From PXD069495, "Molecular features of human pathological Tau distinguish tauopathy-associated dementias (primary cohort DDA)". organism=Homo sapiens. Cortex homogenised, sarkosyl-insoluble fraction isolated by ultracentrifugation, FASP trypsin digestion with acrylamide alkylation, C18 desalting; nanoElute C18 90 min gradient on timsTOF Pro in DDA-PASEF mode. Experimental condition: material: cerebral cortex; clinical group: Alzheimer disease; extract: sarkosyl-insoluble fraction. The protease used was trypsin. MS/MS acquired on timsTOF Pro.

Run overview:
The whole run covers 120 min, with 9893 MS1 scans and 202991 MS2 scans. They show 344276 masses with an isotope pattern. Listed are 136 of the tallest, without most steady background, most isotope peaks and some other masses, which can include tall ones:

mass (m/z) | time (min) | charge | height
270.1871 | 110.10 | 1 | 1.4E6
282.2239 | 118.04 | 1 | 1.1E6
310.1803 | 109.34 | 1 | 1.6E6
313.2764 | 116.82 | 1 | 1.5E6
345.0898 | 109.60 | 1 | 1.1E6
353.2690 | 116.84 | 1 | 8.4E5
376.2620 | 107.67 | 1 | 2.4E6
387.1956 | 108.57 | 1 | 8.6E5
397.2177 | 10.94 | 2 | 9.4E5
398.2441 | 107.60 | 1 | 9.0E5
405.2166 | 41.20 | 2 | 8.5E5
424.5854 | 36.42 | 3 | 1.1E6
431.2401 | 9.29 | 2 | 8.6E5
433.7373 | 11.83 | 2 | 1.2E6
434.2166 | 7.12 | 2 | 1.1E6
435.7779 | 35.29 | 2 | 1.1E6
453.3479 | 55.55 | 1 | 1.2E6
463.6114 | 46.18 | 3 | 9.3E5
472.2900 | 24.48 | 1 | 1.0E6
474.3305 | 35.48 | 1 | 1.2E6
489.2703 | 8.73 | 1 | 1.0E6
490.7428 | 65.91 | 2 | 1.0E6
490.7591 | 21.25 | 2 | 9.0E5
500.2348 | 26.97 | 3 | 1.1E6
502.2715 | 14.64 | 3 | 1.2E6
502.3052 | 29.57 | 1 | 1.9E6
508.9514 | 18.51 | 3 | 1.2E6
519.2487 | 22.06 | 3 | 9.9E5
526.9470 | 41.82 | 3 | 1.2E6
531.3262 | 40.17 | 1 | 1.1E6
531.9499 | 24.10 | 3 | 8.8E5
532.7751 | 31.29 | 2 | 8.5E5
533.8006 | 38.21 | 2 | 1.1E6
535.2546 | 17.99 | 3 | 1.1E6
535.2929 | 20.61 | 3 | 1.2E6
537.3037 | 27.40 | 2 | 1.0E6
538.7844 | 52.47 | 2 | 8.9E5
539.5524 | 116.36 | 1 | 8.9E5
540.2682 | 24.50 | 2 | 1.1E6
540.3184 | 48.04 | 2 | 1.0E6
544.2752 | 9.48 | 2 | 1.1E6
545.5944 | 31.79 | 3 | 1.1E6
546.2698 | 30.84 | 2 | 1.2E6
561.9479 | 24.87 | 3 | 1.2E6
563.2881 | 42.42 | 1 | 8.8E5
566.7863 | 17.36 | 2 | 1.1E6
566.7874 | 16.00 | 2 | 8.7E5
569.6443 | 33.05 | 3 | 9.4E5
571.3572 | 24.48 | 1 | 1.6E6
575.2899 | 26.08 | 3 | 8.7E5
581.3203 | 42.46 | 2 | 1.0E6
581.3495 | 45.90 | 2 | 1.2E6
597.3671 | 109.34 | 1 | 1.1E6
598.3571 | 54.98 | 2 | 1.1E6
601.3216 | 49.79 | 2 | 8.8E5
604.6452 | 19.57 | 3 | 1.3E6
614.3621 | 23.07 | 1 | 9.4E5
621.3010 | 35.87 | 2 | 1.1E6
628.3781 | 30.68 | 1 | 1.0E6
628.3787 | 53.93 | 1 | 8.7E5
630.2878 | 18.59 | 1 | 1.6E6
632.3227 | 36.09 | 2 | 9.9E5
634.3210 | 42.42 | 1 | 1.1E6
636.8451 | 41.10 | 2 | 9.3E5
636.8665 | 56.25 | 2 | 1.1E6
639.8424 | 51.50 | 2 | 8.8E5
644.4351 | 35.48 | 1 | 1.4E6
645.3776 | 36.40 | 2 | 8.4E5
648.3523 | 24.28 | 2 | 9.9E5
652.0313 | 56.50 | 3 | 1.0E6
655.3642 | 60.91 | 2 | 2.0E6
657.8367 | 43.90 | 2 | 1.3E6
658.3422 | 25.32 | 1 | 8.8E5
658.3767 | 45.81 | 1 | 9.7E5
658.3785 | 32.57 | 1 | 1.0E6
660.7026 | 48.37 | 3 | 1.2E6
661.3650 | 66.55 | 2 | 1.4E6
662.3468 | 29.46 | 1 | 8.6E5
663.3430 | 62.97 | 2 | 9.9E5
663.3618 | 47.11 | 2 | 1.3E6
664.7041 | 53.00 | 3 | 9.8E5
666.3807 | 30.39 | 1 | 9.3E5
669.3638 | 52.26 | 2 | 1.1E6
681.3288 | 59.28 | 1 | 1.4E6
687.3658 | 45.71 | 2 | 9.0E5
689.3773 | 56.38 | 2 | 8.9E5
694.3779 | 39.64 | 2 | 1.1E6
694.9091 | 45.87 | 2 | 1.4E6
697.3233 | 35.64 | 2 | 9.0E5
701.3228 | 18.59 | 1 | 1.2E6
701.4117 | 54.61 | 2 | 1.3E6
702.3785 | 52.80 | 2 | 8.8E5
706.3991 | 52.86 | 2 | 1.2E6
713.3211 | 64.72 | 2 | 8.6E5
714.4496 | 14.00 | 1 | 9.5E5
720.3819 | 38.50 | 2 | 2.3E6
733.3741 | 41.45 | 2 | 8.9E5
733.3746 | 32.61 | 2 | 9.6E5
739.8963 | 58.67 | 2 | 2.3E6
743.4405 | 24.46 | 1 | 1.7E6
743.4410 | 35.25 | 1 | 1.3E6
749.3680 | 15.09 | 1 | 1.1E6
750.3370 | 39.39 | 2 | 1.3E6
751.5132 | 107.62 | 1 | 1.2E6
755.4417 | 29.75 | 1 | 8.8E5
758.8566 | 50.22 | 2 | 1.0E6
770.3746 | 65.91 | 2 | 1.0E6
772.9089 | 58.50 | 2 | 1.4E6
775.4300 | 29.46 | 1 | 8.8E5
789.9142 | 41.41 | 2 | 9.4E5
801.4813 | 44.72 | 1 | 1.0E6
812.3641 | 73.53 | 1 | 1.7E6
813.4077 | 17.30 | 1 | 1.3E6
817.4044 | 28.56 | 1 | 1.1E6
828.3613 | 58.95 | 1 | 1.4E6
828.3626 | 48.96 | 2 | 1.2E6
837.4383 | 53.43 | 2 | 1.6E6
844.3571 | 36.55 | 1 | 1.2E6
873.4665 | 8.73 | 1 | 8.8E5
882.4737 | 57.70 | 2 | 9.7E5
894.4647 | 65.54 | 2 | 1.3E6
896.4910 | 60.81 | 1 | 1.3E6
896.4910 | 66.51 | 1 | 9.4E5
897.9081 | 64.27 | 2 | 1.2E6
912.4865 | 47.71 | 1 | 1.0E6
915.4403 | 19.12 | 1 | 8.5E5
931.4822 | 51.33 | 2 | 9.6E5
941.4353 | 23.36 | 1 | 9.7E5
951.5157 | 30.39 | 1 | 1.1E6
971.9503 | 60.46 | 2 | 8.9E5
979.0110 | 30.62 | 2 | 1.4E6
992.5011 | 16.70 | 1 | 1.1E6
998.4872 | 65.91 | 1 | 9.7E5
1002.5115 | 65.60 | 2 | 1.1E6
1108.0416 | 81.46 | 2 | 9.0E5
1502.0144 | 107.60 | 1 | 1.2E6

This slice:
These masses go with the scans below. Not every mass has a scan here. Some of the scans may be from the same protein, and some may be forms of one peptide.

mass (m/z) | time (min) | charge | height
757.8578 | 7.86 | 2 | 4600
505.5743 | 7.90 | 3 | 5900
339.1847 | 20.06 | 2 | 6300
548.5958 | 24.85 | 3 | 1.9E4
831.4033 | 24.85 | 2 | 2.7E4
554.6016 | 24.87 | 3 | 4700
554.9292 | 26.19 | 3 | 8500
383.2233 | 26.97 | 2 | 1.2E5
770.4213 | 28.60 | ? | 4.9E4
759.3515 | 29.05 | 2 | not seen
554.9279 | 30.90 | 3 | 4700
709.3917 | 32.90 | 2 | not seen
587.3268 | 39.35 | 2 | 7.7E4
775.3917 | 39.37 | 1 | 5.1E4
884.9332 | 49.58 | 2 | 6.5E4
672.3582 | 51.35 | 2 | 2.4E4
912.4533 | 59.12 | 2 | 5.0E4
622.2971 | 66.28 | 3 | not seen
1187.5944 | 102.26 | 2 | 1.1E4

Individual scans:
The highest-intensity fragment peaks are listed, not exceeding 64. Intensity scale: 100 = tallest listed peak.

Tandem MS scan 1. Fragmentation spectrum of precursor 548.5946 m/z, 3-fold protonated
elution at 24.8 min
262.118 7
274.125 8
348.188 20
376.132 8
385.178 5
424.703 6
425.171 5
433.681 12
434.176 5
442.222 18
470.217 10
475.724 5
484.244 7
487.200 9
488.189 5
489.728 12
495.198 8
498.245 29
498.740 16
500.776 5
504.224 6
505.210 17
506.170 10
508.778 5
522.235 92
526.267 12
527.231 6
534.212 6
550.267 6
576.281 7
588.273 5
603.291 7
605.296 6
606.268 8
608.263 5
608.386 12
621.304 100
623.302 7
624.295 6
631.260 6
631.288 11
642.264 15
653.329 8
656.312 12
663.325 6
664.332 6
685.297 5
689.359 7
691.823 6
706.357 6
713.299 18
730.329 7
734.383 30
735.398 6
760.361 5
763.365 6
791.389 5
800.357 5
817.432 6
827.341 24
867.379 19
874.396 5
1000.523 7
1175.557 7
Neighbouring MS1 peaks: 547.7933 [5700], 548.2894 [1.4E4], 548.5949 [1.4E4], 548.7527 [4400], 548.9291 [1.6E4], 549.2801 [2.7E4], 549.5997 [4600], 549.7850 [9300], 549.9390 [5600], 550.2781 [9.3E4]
Peak assignments: 348.19 is y3 +NSK; 522.24 is y4 +C(+71.04); 621.30 is y5 +V; 734.38 is y6 +I; 817.43 is y7 +T(-18.01); 656.31 is y12++; 691.82 is y13++ +A; 262.12 is b2 +FN; 470.22 is b4 +AH; 527.23 is b5 +G; 642.26 is b6 +D; 713.30 is b7 +A; 827.34 is b8 +N; 504.22 is y4-H2O; 505.21 is y4-NH3; 603.29 is y5-H2O; 550.27 is y10-H2O++; 442.22 is a4
Peptide candidates:
1) FNAHGDANT(-18.01)IVC(+71.04)NSK - strong

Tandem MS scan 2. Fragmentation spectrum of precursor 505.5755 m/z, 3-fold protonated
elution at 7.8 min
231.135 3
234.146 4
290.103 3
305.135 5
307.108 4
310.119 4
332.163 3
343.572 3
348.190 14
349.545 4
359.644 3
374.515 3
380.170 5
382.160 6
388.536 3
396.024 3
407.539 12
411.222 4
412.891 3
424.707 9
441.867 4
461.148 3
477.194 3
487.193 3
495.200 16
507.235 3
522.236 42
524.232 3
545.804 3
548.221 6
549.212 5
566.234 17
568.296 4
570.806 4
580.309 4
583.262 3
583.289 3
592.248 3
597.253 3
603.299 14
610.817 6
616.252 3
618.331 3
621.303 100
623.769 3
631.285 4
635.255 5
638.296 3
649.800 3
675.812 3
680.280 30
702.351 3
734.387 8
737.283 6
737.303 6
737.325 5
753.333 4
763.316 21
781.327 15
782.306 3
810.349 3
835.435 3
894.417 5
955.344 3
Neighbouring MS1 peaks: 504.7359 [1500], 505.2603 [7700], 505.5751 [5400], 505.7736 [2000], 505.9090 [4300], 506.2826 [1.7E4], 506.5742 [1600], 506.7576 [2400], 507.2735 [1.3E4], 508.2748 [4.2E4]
Relative to scan 1, this peptide measures about 129.06 Da lighter. The peaks in common include scan 1's y3, y4, y5 and y6.
Peak assignments: 234.15 is y2 +SK; 348.19 is y3 +N; 522.24 is y4 +C(+71.04); 621.30 is y5 +V; 734.39 is y6 +I; 835.44 is y7 +T; 380.17 is b4; 495.20 is b5 +D; 566.23 is b6 +A; 680.28 is b7 +N; 781.33 is b8 +T; 894.42 is b9 +I; 603.30 is y5-H2O; 305.14 is b3-H2O; 548.22 is b6-H2O; 549.21 is b6-NH3; 763.32 is b8-H2O; 382.16 is b8-H2O++; 753.33 is a8
Peptide candidates:
1) NAHGDANTIVC(+71.04)NSK - very strong

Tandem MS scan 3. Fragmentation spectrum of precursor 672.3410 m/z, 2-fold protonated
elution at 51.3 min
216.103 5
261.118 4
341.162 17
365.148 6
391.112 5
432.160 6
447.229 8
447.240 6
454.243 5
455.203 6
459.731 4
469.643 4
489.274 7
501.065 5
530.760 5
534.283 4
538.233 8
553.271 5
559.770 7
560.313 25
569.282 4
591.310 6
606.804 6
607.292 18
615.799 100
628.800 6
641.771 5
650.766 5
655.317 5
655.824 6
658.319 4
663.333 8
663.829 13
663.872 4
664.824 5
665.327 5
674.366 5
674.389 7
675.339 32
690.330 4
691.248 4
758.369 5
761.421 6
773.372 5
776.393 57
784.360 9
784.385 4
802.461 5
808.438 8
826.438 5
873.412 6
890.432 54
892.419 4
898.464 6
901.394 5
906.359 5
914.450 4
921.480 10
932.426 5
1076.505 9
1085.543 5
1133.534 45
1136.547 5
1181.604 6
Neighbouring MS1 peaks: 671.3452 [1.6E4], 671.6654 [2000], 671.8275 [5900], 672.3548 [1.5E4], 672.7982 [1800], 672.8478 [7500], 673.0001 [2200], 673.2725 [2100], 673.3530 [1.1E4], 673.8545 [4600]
Peak assignments: 447.23 is y4; 560.31 is y5 +I; 675.34 is y6 +D; 776.39 is y7 +T; 890.43 is y8 +N; 1076.51 is y9 +W; 1133.53 is y10 +G; 615.80 is y11++ +P; 454.24 is b4; 784.36 is b7 +NTD; 658.32 is y6-NH3; 758.37 is y7-H2O; 873.41 is y8-NH3; 663.33 is p-H2O++; 663.83 is p-NH3++; 341.16 is int. PGW; 455.20 is int. PGWN
Peptide candidates:
1) LPGWNTDISNAR - very strong

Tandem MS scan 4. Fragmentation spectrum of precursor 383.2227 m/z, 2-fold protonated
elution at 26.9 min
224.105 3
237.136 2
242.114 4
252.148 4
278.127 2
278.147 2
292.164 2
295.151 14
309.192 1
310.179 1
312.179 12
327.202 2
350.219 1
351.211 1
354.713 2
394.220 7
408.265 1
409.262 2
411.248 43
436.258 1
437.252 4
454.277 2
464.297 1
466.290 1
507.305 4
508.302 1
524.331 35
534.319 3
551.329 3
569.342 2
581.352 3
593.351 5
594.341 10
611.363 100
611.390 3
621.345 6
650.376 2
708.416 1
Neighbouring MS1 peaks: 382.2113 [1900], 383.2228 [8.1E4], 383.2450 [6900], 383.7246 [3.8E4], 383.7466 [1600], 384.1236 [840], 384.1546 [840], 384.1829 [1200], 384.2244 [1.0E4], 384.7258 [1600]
Peak assignments: 312.18 is y2 +HR; 411.25 is y3 +V; 524.33 is y4 +I; 611.36 is y5 +S; 708.42 is y6 +P; 354.71 is y6++; 242.11 is b3 +GPS; 295.15 is y2-NH3; 394.22 is y3-NH3; 507.31 is y4-NH3; 593.35 is y5-H2O; 594.34 is y5-NH3; 224.11 is b3-H2O; 436.26 is b5-H2O; 237.14 is int. VH; 350.22 is int. IVH; 437.25 is int. SIVH
Peptide candidates:
1) GPSIVHR - very strong

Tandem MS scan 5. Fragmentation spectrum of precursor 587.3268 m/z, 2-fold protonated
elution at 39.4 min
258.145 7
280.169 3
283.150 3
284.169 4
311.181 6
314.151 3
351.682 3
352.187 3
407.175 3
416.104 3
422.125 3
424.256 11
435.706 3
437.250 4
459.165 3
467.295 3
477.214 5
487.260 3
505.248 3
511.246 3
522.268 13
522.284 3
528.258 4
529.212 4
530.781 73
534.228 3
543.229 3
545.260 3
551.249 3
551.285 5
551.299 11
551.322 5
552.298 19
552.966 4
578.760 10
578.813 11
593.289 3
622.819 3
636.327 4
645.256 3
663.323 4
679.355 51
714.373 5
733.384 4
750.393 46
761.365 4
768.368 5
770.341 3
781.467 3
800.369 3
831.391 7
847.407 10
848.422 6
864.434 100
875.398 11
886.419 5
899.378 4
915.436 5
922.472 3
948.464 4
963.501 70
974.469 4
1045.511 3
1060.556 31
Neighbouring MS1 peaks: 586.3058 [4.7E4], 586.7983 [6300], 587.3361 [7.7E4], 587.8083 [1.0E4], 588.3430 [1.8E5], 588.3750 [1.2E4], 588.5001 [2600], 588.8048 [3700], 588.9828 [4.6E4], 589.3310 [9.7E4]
Peak assignments: 437.25 is y3 +YVR; 551.30 is y4 +N; 679.36 is y5 +Q; 750.39 is y6 +A; 864.43 is y7 +N; 963.50 is y8 +V; 1060.56 is y9 +P; 530.78 is y9++; 424.26 is b4; 847.41 is y7-NH3; 522.27 is y9-NH3++; 578.81 is p-NH3++
Peptide candidates:
1) LPVNAQNYVR - very strong

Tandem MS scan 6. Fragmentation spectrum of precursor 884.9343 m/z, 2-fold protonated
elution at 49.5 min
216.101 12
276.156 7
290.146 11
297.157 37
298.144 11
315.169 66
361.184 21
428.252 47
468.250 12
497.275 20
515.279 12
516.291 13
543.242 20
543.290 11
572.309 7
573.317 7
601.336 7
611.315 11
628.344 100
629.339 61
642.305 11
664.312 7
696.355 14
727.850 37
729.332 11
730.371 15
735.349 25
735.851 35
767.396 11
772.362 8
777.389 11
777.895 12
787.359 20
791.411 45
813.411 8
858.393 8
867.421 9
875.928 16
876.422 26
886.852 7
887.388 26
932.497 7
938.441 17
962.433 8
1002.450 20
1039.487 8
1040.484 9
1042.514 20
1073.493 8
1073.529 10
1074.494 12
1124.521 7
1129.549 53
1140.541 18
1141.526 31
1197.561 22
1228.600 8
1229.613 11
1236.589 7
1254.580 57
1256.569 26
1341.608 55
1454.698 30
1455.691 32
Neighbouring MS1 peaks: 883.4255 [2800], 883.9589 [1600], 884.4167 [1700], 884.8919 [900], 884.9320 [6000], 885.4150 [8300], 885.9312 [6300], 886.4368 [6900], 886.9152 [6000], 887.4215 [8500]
Peak assignments: 290.15 is y2 +DR; 361.18 is y3 +A; 628.34 is y6 +PGI; 791.41 is y7 +Y; 938.44 is y8 +M(+15.99); 1039.49 is y9 +T; 1140.54 is y10 +T; 1197.56 is y11 +G; 1254.58 is y12 +G; 1341.61 is y13 +S; 1454.70 is y14 +L; 727.85 is y14++; 777.39 is y15++ +V; 216.10 is b2 +NT; 315.17 is b3 +V; 428.25 is b4 +L; 515.28 is b5 +S; 572.31 is b6 +G; 730.37 is b8 +GT; 1141.53 is b11 +TM(+15.99)Y; 1236.59 is y12-H2O; 297.16 is b3-H2O; 298.14 is b3-NH3; 497.28 is b5-H2O; 611.32 is b7-H2O; 813.41 is b9-H2O; 875.93 is p-H2O++; 876.42 is p-NH3++; 777.90 is y15++ M+1; 1040.48 is y9 M+1; 1455.69 is y14 M+1
Peptide candidates:
1) NTVLSGGTTM(+15.99)YPGIADR - very strong

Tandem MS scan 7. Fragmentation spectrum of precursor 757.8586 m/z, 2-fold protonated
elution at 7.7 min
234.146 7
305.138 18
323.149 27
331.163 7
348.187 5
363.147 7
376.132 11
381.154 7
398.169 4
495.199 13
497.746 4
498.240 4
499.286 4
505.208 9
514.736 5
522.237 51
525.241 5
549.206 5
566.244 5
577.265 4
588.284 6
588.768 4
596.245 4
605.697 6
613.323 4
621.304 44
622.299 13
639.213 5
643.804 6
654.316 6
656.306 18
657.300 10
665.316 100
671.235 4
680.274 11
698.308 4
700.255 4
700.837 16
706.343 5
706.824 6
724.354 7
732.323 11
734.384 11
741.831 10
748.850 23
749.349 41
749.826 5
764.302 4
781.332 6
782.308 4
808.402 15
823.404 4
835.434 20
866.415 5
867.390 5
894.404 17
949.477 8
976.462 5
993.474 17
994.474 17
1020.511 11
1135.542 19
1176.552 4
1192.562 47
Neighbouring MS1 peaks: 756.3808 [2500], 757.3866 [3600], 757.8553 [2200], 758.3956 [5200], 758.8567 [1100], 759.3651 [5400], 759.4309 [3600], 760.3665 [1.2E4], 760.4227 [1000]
The same neutral mass as scan 2, at another charge and at about the same time. Recurring here: that scan's b8, b9, y2, y3, y4, y5, y6 and y7.
Peak assignments: 234.15 is y2 +SK; 348.19 is y3 +N; 522.24 is y4 +C(+71.04); 621.30 is y5 +V; 734.38 is y6 +I; 835.43 is y7 +T; 949.48 is y8 +N; 1020.51 is y9 +A; 1135.54 is y10 +D; 1192.56 is y11 +G; 665.32 is y12++ +H; 700.84 is y13++ +A; 323.15 is b3 +NAH; 495.20 is b5 +GD; 680.27 is b7 +AN; 781.33 is b8 +T; 894.40 is b9 +I; 993.47 is b10 +V; 331.16 is y3-NH3; 505.21 is y4-NH3; 656.31 is y12-H2O++; 305.14 is b3-H2O; 363.15 is b4-NH3; 549.21 is b6-NH3; 764.30 is b8-NH3; 976.46 is b10-NH3; 866.42 is a9; 748.85 is p-H2O++; 749.35 is p-NH3++; 376.13 is int. C(+71.04)NS; 381.15 is int. AHGD; 994.47 is b10 M+1
Peptide candidates:
1) NAHGDANTIVC(+71.04)NSK - very strong

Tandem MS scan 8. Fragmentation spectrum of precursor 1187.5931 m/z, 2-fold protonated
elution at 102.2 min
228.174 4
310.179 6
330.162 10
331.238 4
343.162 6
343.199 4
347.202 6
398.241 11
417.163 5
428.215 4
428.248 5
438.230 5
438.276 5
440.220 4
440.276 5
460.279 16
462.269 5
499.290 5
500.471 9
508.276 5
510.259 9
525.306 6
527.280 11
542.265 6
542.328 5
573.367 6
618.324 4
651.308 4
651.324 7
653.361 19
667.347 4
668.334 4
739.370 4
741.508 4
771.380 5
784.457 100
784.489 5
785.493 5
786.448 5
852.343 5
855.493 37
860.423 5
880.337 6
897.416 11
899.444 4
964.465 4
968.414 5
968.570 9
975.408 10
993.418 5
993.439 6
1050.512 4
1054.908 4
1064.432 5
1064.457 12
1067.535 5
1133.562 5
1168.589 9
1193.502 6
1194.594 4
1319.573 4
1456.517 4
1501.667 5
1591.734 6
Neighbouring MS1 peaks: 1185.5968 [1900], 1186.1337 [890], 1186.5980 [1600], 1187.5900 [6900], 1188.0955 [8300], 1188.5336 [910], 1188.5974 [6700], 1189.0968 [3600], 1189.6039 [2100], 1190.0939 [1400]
Peak assignments: 460.28 is y4; 573.37 is y5 +I; 784.46 is y7 +PN; 855.49 is y8 +A; 968.57 is y9 +L; 398.24 is b4; 527.28 is b5 +E; 739.37 is b7 +PD; 897.42 is b9 +GT; 1067.54 is b11 +GL; 1168.59 is b12 +T; 1319.57 is b13 +C(+47.98); 330.16 is y3-NH3; 510.26 is b5-NH3; 1050.51 is b11-NH3; 1501.67 is b15-H2O; 499.29 is a5; 343.16 is int. NVE; 428.25 is int. NIIS; 525.31 is int. PNIIS; 653.36 is int. PNIISQ
Peptide candidates:
1) ALNVEPDGTGLTC(+47.98)SLAPNIISQL - strong

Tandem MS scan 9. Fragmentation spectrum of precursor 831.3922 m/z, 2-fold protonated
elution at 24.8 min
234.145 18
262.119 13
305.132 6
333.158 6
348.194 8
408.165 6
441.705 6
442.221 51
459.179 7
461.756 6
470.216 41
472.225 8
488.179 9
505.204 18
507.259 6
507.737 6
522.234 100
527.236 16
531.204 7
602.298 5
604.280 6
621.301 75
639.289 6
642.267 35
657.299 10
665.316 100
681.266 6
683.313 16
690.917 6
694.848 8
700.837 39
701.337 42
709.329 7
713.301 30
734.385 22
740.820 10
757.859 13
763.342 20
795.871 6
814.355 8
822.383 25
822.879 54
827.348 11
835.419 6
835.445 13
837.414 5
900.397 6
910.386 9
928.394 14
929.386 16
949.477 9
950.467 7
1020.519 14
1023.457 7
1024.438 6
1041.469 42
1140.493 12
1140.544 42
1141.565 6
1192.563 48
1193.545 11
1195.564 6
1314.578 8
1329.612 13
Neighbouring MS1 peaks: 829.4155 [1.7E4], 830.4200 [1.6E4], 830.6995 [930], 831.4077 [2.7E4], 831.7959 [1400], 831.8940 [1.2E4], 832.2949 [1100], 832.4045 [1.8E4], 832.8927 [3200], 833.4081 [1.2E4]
Compared with scan 1, this peptide measures about 18.01 Da heavier. Shared peaks include scan 1's b5, b6, b7, b8, y3, y4, y5 and y6. Shifted by that mass, divided by the ion's charge: that scan's y7 to 835.45, y12++ to 665.32, y13++ to 700.84.
Peak assignments: 234.15 is y2 +SK; 348.19 is y3 +N; 522.23 is y4 +C(+71.04); 621.30 is y5 +V; 734.39 is y6 +I; 835.45 is y7 +T; 949.48 is y8 +N; 1020.52 is y9 +A; 1192.56 is y11 +GD; 1329.61 is y12 +H; 665.32 is y12++; 700.84 is y13++ +A; 757.86 is y14++ +N; 262.12 is b2 +FN; 333.16 is b3 +A; 470.22 is b4 +H; 527.24 is b5 +G; 642.27 is b6 +D; 713.30 is b7 +A; 827.35 is b8 +N; 928.39 is b9 +T; 1041.47 is b10 +I; 1140.54 is b11 +V; 1314.58 is b12 +C(+71.04); 505.20 is y4-NH3; 604.28 is y5-NH3; 910.39 is b9-H2O; 1023.46 is b10-H2O; 1024.44 is b10-NH3; 442.22 is a4; 900.40 is a9; 822.38 is p-H2O++; 822.88 is p-NH3++; 701.34 is y13++ M+1
Peptide candidates:
1) FNAHGDANTIVC(+71.04)NSK - very strong

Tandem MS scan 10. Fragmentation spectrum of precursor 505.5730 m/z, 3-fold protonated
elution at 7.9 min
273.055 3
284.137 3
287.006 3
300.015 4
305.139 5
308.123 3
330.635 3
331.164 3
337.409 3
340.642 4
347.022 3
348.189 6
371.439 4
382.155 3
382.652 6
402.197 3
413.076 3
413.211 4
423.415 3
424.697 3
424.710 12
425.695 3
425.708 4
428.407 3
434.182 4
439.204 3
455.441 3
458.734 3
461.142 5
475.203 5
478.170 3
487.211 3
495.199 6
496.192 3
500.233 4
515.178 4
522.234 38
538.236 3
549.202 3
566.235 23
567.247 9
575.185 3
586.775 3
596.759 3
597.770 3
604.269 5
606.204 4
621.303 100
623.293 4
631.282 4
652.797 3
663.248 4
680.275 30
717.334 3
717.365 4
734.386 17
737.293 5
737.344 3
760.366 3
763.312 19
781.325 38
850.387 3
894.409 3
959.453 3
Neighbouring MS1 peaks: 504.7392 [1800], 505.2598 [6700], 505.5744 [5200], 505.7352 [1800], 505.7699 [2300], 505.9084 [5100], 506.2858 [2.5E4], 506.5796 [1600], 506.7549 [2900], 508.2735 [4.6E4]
The same neutral mass as scan 7, in a different charge state and at about the same time. The peaks in common include that scan's b5, b7, b8, b9, y3, y4, y5 and y6.
Peak assignments: 348.19 is y3 +NSK; 522.23 is y4 +C(+71.04); 621.30 is y5 +V; 734.39 is y6 +I; 495.20 is b5; 566.24 is b6 +A; 680.28 is b7 +N; 340.64 is b7++; 781.33 is b8 +T; 894.41 is b9 +I; 331.16 is y3-NH3; 717.37 is y6-NH3; 305.14 is b3-H2O; 478.17 is b5-NH3; 549.20 is b6-NH3; 663.25 is b7-NH3; 763.31 is b8-H2O; 382.16 is b8-H2O++; 382.65 is b8-NH3++; 538.24 is a6
Peptide candidates:
1) NAHGDANTIVC(+71.04)NSK - very strong

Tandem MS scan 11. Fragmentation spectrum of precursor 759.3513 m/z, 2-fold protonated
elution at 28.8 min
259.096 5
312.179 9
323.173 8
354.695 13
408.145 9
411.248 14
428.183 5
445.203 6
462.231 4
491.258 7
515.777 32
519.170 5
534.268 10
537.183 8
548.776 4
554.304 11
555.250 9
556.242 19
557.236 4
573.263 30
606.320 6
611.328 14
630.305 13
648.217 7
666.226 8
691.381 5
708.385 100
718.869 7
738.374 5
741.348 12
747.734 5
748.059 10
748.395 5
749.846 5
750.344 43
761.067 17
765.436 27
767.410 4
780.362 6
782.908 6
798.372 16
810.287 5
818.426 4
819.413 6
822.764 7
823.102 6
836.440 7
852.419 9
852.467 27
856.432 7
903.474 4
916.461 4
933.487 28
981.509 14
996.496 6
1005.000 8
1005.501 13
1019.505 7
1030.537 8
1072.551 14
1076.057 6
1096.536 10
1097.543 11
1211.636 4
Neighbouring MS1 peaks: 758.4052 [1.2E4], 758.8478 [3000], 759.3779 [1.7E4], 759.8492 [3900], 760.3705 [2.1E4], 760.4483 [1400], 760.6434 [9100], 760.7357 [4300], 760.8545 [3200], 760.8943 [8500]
Peak assignments: 312.18 is y2 +HR; 411.25 is y3 +V; 765.44 is y7; 852.47 is y8 +S; 981.51 is y9 +E; 491.26 is y9++; 1096.54 is y10 +D; 548.78 is y10++; 630.31 is y11++ +Y; 259.10 is b2 +Q(+0.98)E; 537.18 is b4 +YD; 666.23 is b5 +E; 810.29 is b7 +SG; 691.38 is y6-NH3; 519.17 is b4-H2O; 648.22 is b5-H2O; 750.34 is p-H2O++; 1097.54 is y10 M+1
Peptide candidates:
1) Q(+0.98)EYDESGPSIVHR - very strong

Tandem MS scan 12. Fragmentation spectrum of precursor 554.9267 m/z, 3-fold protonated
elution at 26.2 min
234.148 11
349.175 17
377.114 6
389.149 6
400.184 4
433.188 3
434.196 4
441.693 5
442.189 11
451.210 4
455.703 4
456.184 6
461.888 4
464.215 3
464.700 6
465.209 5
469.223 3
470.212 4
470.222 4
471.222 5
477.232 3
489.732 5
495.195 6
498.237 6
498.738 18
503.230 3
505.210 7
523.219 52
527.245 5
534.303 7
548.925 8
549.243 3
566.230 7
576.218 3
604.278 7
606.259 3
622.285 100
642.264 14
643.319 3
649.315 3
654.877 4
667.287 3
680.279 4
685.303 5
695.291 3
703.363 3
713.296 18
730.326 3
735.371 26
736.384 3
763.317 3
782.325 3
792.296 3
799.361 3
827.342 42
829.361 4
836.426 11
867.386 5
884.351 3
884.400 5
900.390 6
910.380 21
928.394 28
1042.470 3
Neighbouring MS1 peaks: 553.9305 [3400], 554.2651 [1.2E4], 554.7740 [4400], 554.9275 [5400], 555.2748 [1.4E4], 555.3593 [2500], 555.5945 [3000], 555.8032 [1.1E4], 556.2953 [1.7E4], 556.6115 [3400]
Against scan 9, the neutral mass is about 0.99 Da heavier. Recurring here: scan 9's b4, b5, b6, b7, b8, b9 and y2. Shifted by that mass: that scan's y3 to 349.18, y4 to 523.22, y5 to 622.29, y6 to 735.37, y7 to 836.43.
Peak assignments: 234.15 is y2 +SK; 349.18 is y3 +N(+0.98); 523.22 is y4 +C(+71.04); 622.29 is y5 +V; 735.37 is y6 +I; 836.43 is y7 +T; 470.21 is b4; 527.25 is b5 +G; 642.26 is b6 +D; 713.30 is b7 +A; 827.34 is b8 +N; 928.39 is b9 +T; 464.70 is b9++; 505.21 is y4-H2O; 604.28 is y5-H2O; 695.29 is b7-H2O; 910.38 is b9-H2O; 455.70 is b9-H2O++; 456.18 is b9-NH3++; 685.30 is a7; 548.93 is p-H2O+++; 549.24 is p-NH3+++; 377.11 is int. C(+71.04)N(+0.98)S; 389.15 is int. VC(+71.04)N(+0.98)
Peptide candidates:
1) FNAHGDANTIVC(+71.04)N(+0.98)SK - very strong

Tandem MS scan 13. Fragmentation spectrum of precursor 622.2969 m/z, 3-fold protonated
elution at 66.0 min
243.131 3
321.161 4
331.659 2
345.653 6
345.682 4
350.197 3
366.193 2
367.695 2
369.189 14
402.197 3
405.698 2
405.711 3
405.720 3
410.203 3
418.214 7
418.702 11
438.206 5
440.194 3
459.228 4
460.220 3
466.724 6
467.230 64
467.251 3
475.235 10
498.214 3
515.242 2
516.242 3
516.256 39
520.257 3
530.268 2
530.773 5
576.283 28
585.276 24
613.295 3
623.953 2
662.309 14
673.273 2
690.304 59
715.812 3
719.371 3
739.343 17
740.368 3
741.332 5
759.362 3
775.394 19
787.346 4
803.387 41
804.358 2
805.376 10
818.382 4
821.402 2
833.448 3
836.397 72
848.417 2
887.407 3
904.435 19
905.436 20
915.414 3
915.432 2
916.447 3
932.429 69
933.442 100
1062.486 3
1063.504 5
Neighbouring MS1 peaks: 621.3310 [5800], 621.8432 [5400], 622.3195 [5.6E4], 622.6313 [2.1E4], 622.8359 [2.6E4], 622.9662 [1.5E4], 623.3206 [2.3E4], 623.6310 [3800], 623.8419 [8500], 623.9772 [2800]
Peak assignments: no ion series assigned
Peptide candidates: not identified

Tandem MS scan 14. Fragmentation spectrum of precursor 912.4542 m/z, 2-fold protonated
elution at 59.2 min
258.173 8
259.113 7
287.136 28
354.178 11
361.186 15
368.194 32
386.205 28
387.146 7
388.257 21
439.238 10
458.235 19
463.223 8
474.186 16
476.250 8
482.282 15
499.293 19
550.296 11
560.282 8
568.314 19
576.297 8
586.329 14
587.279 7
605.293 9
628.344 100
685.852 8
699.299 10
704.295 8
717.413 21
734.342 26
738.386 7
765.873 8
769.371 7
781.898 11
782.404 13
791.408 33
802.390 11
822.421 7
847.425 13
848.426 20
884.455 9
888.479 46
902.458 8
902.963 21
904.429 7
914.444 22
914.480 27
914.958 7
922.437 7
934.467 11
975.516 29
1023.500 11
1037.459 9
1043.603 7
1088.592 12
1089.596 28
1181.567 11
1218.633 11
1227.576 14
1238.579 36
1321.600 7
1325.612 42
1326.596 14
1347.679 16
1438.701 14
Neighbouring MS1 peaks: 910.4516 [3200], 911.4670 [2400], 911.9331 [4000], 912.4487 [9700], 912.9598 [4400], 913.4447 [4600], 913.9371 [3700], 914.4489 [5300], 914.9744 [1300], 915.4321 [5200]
Compared with scan 6, the neutral mass is about 55.04 Da heavier. Shared peaks include scan 6's y3, y6 and y7.
Peak assignments: 361.19 is y3 +ADR; 628.34 is y6 +PGI; 791.41 is y7 +Y; 922.44 is y8 +M; 1023.50 is y9 +T; 1181.57 is y11 +GT; 1238.58 is y12 +G; 1325.61 is y13 +S; 1438.70 is y14 +L; 287.14 is b3 +ANT; 386.21 is b4 +V; 499.29 is b5 +L; 586.33 is b6 +S; 902.46 is b10; 904.43 is y8-H2O; 368.19 is b4-H2O; 568.31 is b6-H2O; 884.46 is b10-H2O
Peptide candidates:
1) ANTVLSGGTTMYPGIADR - very strong

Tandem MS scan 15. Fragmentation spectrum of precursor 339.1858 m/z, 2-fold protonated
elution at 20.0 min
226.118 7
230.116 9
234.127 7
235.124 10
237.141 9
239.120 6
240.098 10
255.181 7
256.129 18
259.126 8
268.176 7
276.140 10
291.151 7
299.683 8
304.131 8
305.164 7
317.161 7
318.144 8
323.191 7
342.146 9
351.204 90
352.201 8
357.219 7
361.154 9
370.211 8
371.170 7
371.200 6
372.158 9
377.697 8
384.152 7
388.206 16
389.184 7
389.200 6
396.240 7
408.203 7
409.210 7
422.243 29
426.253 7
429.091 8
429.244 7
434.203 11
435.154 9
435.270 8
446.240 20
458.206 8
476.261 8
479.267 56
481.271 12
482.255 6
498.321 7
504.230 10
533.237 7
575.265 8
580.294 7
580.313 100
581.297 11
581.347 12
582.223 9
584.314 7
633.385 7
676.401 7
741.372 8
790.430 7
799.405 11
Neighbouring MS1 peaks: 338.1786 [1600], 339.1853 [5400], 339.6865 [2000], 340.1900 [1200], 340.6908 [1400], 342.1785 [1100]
Peak assignments: 351.20 is y3 +FGK; 422.24 is y4 +A; 479.27 is y5 +G; 580.31 is y6 +T; 256.13 is b3 +PTG; 230.12 is int. TGA
Peptide candidates:
1) PTGAFGK - strong

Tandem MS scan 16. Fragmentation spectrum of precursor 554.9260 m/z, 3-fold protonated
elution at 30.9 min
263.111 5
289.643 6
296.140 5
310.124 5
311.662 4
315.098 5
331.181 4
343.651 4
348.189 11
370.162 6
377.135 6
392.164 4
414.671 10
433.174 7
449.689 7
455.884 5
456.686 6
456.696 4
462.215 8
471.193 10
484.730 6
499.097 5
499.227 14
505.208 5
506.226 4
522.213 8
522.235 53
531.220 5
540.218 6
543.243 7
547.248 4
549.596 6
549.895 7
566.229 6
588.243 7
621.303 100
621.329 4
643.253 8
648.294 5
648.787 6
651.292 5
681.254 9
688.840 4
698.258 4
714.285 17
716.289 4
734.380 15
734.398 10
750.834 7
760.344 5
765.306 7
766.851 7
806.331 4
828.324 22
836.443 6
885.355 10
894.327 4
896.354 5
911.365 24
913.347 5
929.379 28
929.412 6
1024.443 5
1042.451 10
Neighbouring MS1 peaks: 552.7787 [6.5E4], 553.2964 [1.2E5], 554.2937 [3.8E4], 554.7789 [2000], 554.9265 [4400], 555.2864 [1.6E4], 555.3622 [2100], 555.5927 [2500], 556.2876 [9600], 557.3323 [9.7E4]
Compared with scan 9, the neutral mass is about 0.99 Da heavier. The peaks in common include that scan's y3, y4, y5 and y6. Shifted by that mass: that scan's b4 to 471.19, b6 to 643.25, b7 to 714.29, b8 to 828.32, b9 to 929.38.
Peak assignments: 348.19 is y3 +NSK; 522.24 is y4 +C(+71.04); 621.30 is y5 +V; 734.38 is y6 +I; 471.19 is b4; 643.25 is b6 +GD; 714.29 is b7 +A; 828.32 is b8 +N; 414.67 is b8++; 929.38 is b9 +T; 1042.45 is b10 +I; 505.21 is y4-NH3; 911.37 is b9-H2O; 456.69 is b9-NH3++; 1024.44 is b10-H2O
Peptide candidates:
1) FN(+0.98)AHGDANTIVC(+71.04)NSK - strong

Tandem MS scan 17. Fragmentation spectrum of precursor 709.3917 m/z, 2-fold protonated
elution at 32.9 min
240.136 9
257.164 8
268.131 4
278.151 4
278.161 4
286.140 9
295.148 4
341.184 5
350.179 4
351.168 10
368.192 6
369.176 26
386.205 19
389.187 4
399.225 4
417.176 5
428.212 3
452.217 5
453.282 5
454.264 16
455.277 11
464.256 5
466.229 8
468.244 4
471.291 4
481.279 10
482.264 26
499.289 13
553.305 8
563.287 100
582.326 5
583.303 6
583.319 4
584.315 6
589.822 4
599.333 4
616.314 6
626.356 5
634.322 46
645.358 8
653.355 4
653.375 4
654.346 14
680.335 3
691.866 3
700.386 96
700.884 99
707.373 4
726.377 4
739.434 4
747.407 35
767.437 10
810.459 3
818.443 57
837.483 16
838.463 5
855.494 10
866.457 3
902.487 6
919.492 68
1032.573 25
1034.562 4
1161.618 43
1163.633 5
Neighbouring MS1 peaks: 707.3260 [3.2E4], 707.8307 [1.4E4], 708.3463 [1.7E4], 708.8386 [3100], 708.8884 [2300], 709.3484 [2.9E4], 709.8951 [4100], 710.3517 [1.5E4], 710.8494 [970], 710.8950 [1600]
Peak assignments: 278.15 is y2 +MK; 466.23 is y4 +ST; 563.29 is y5 +P; 634.32 is y6 +A; 747.41 is y7 +L; 818.44 is y8 +A; 919.49 is y9 +T; 1032.57 is y10 +I; 1161.62 is y11 +E; 645.36 is y12++ +K; 257.16 is b2 +QK; 386.21 is b3 +E; 499.29 is b4 +I; 855.49 is b8; 616.31 is y6-H2O; 240.14 is b2-NH3; 368.19 is b3-H2O; 369.18 is b3-NH3; 481.28 is b4-H2O; 482.26 is b4-NH3; 582.33 is b5-H2O; 583.30 is b5-NH3; 653.36 is b6-H2O; 654.35 is b6-NH3; 767.44 is b7-NH3; 837.48 is b8-H2O; 838.46 is b8-NH3; 471.29 is a4; 700.39 is p-H2O++; 700.88 is p-NH3++; 268.13 is int. PST-H2O; 286.14 is int. PST
Peptide candidates:
1) QKEITALAPSTMK - very strong

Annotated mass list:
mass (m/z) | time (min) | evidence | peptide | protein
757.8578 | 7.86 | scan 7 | NAHGDANTIVC(+71.04)NSK | LGALS1
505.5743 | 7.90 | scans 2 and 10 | NAHGDANTIVC(+71.04)NSK | LGALS1
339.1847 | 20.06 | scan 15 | PTGAFGK | PRDX5
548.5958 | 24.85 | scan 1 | FNAHGDANT(-18.01)IVC(+71.04)NSK | LGALS1
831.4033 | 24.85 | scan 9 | FNAHGDANTIVC(+71.04)NSK | LGALS1
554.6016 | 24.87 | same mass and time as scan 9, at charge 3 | FNAHGDANTIVC(+71.04)NSK | LGALS1
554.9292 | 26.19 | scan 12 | FNAHGDANTIVC(+71.04)N(+0.98)SK | LGALS1
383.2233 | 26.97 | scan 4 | GPSIVHR | ACTB (or a close relative)
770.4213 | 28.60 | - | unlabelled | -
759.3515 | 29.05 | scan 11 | Q(+0.98)EYDESGPSIVHR | ACTB (or a close relative)
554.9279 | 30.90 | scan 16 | FN(+0.98)AHGDANTIVC(+71.04)NSK | LGALS1
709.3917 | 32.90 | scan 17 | QKEITALAPSTMK | ACTB (or a close relative)
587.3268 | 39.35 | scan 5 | LPVNAQNYVR | ADSS2
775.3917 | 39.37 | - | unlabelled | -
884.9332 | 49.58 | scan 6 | NTVLSGGTTM(+15.99)YPGIADR | ACTB (or a close relative)
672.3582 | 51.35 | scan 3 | LPGWNTDISNAR | ADSS2
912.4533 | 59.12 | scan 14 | ANTVLSGGTTMYPGIADR | ACTB (or a close relative)
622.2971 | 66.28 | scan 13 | unlabelled | -
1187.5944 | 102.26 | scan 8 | ALNVEPDGTGLTC(+47.98)SLAPNIISQL | PRDX5

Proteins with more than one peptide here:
- Scans 1, 2, 7, 9, 10, 12 and 16: 2 peptides of Galectin-1 (LGALS1, P09382). These scans cover residues 50-64 of its 135 residues.
- Scans 3 and 5: 2 peptides of Adenylosuccinate synthetase isozyme 2 (ADSS2, P30520). These scans cover residues 405-416 and 421-430 of its 456 residues.
- Scans 4, 6, 11, 14 and 17: 5 peptides of Actin, cytoplasmic 1 (ACTB, P60709). These scans cover residues 295-312, 314-326 and 360-372 of its 375 residues. Each could also come from a close relative.
- Scans 8 and 15: 2 peptides of Peroxiredoxin-5, mitochondrial (PRDX5, P30044). These scans cover residues 153-159 and 192-214 of its 214 residues.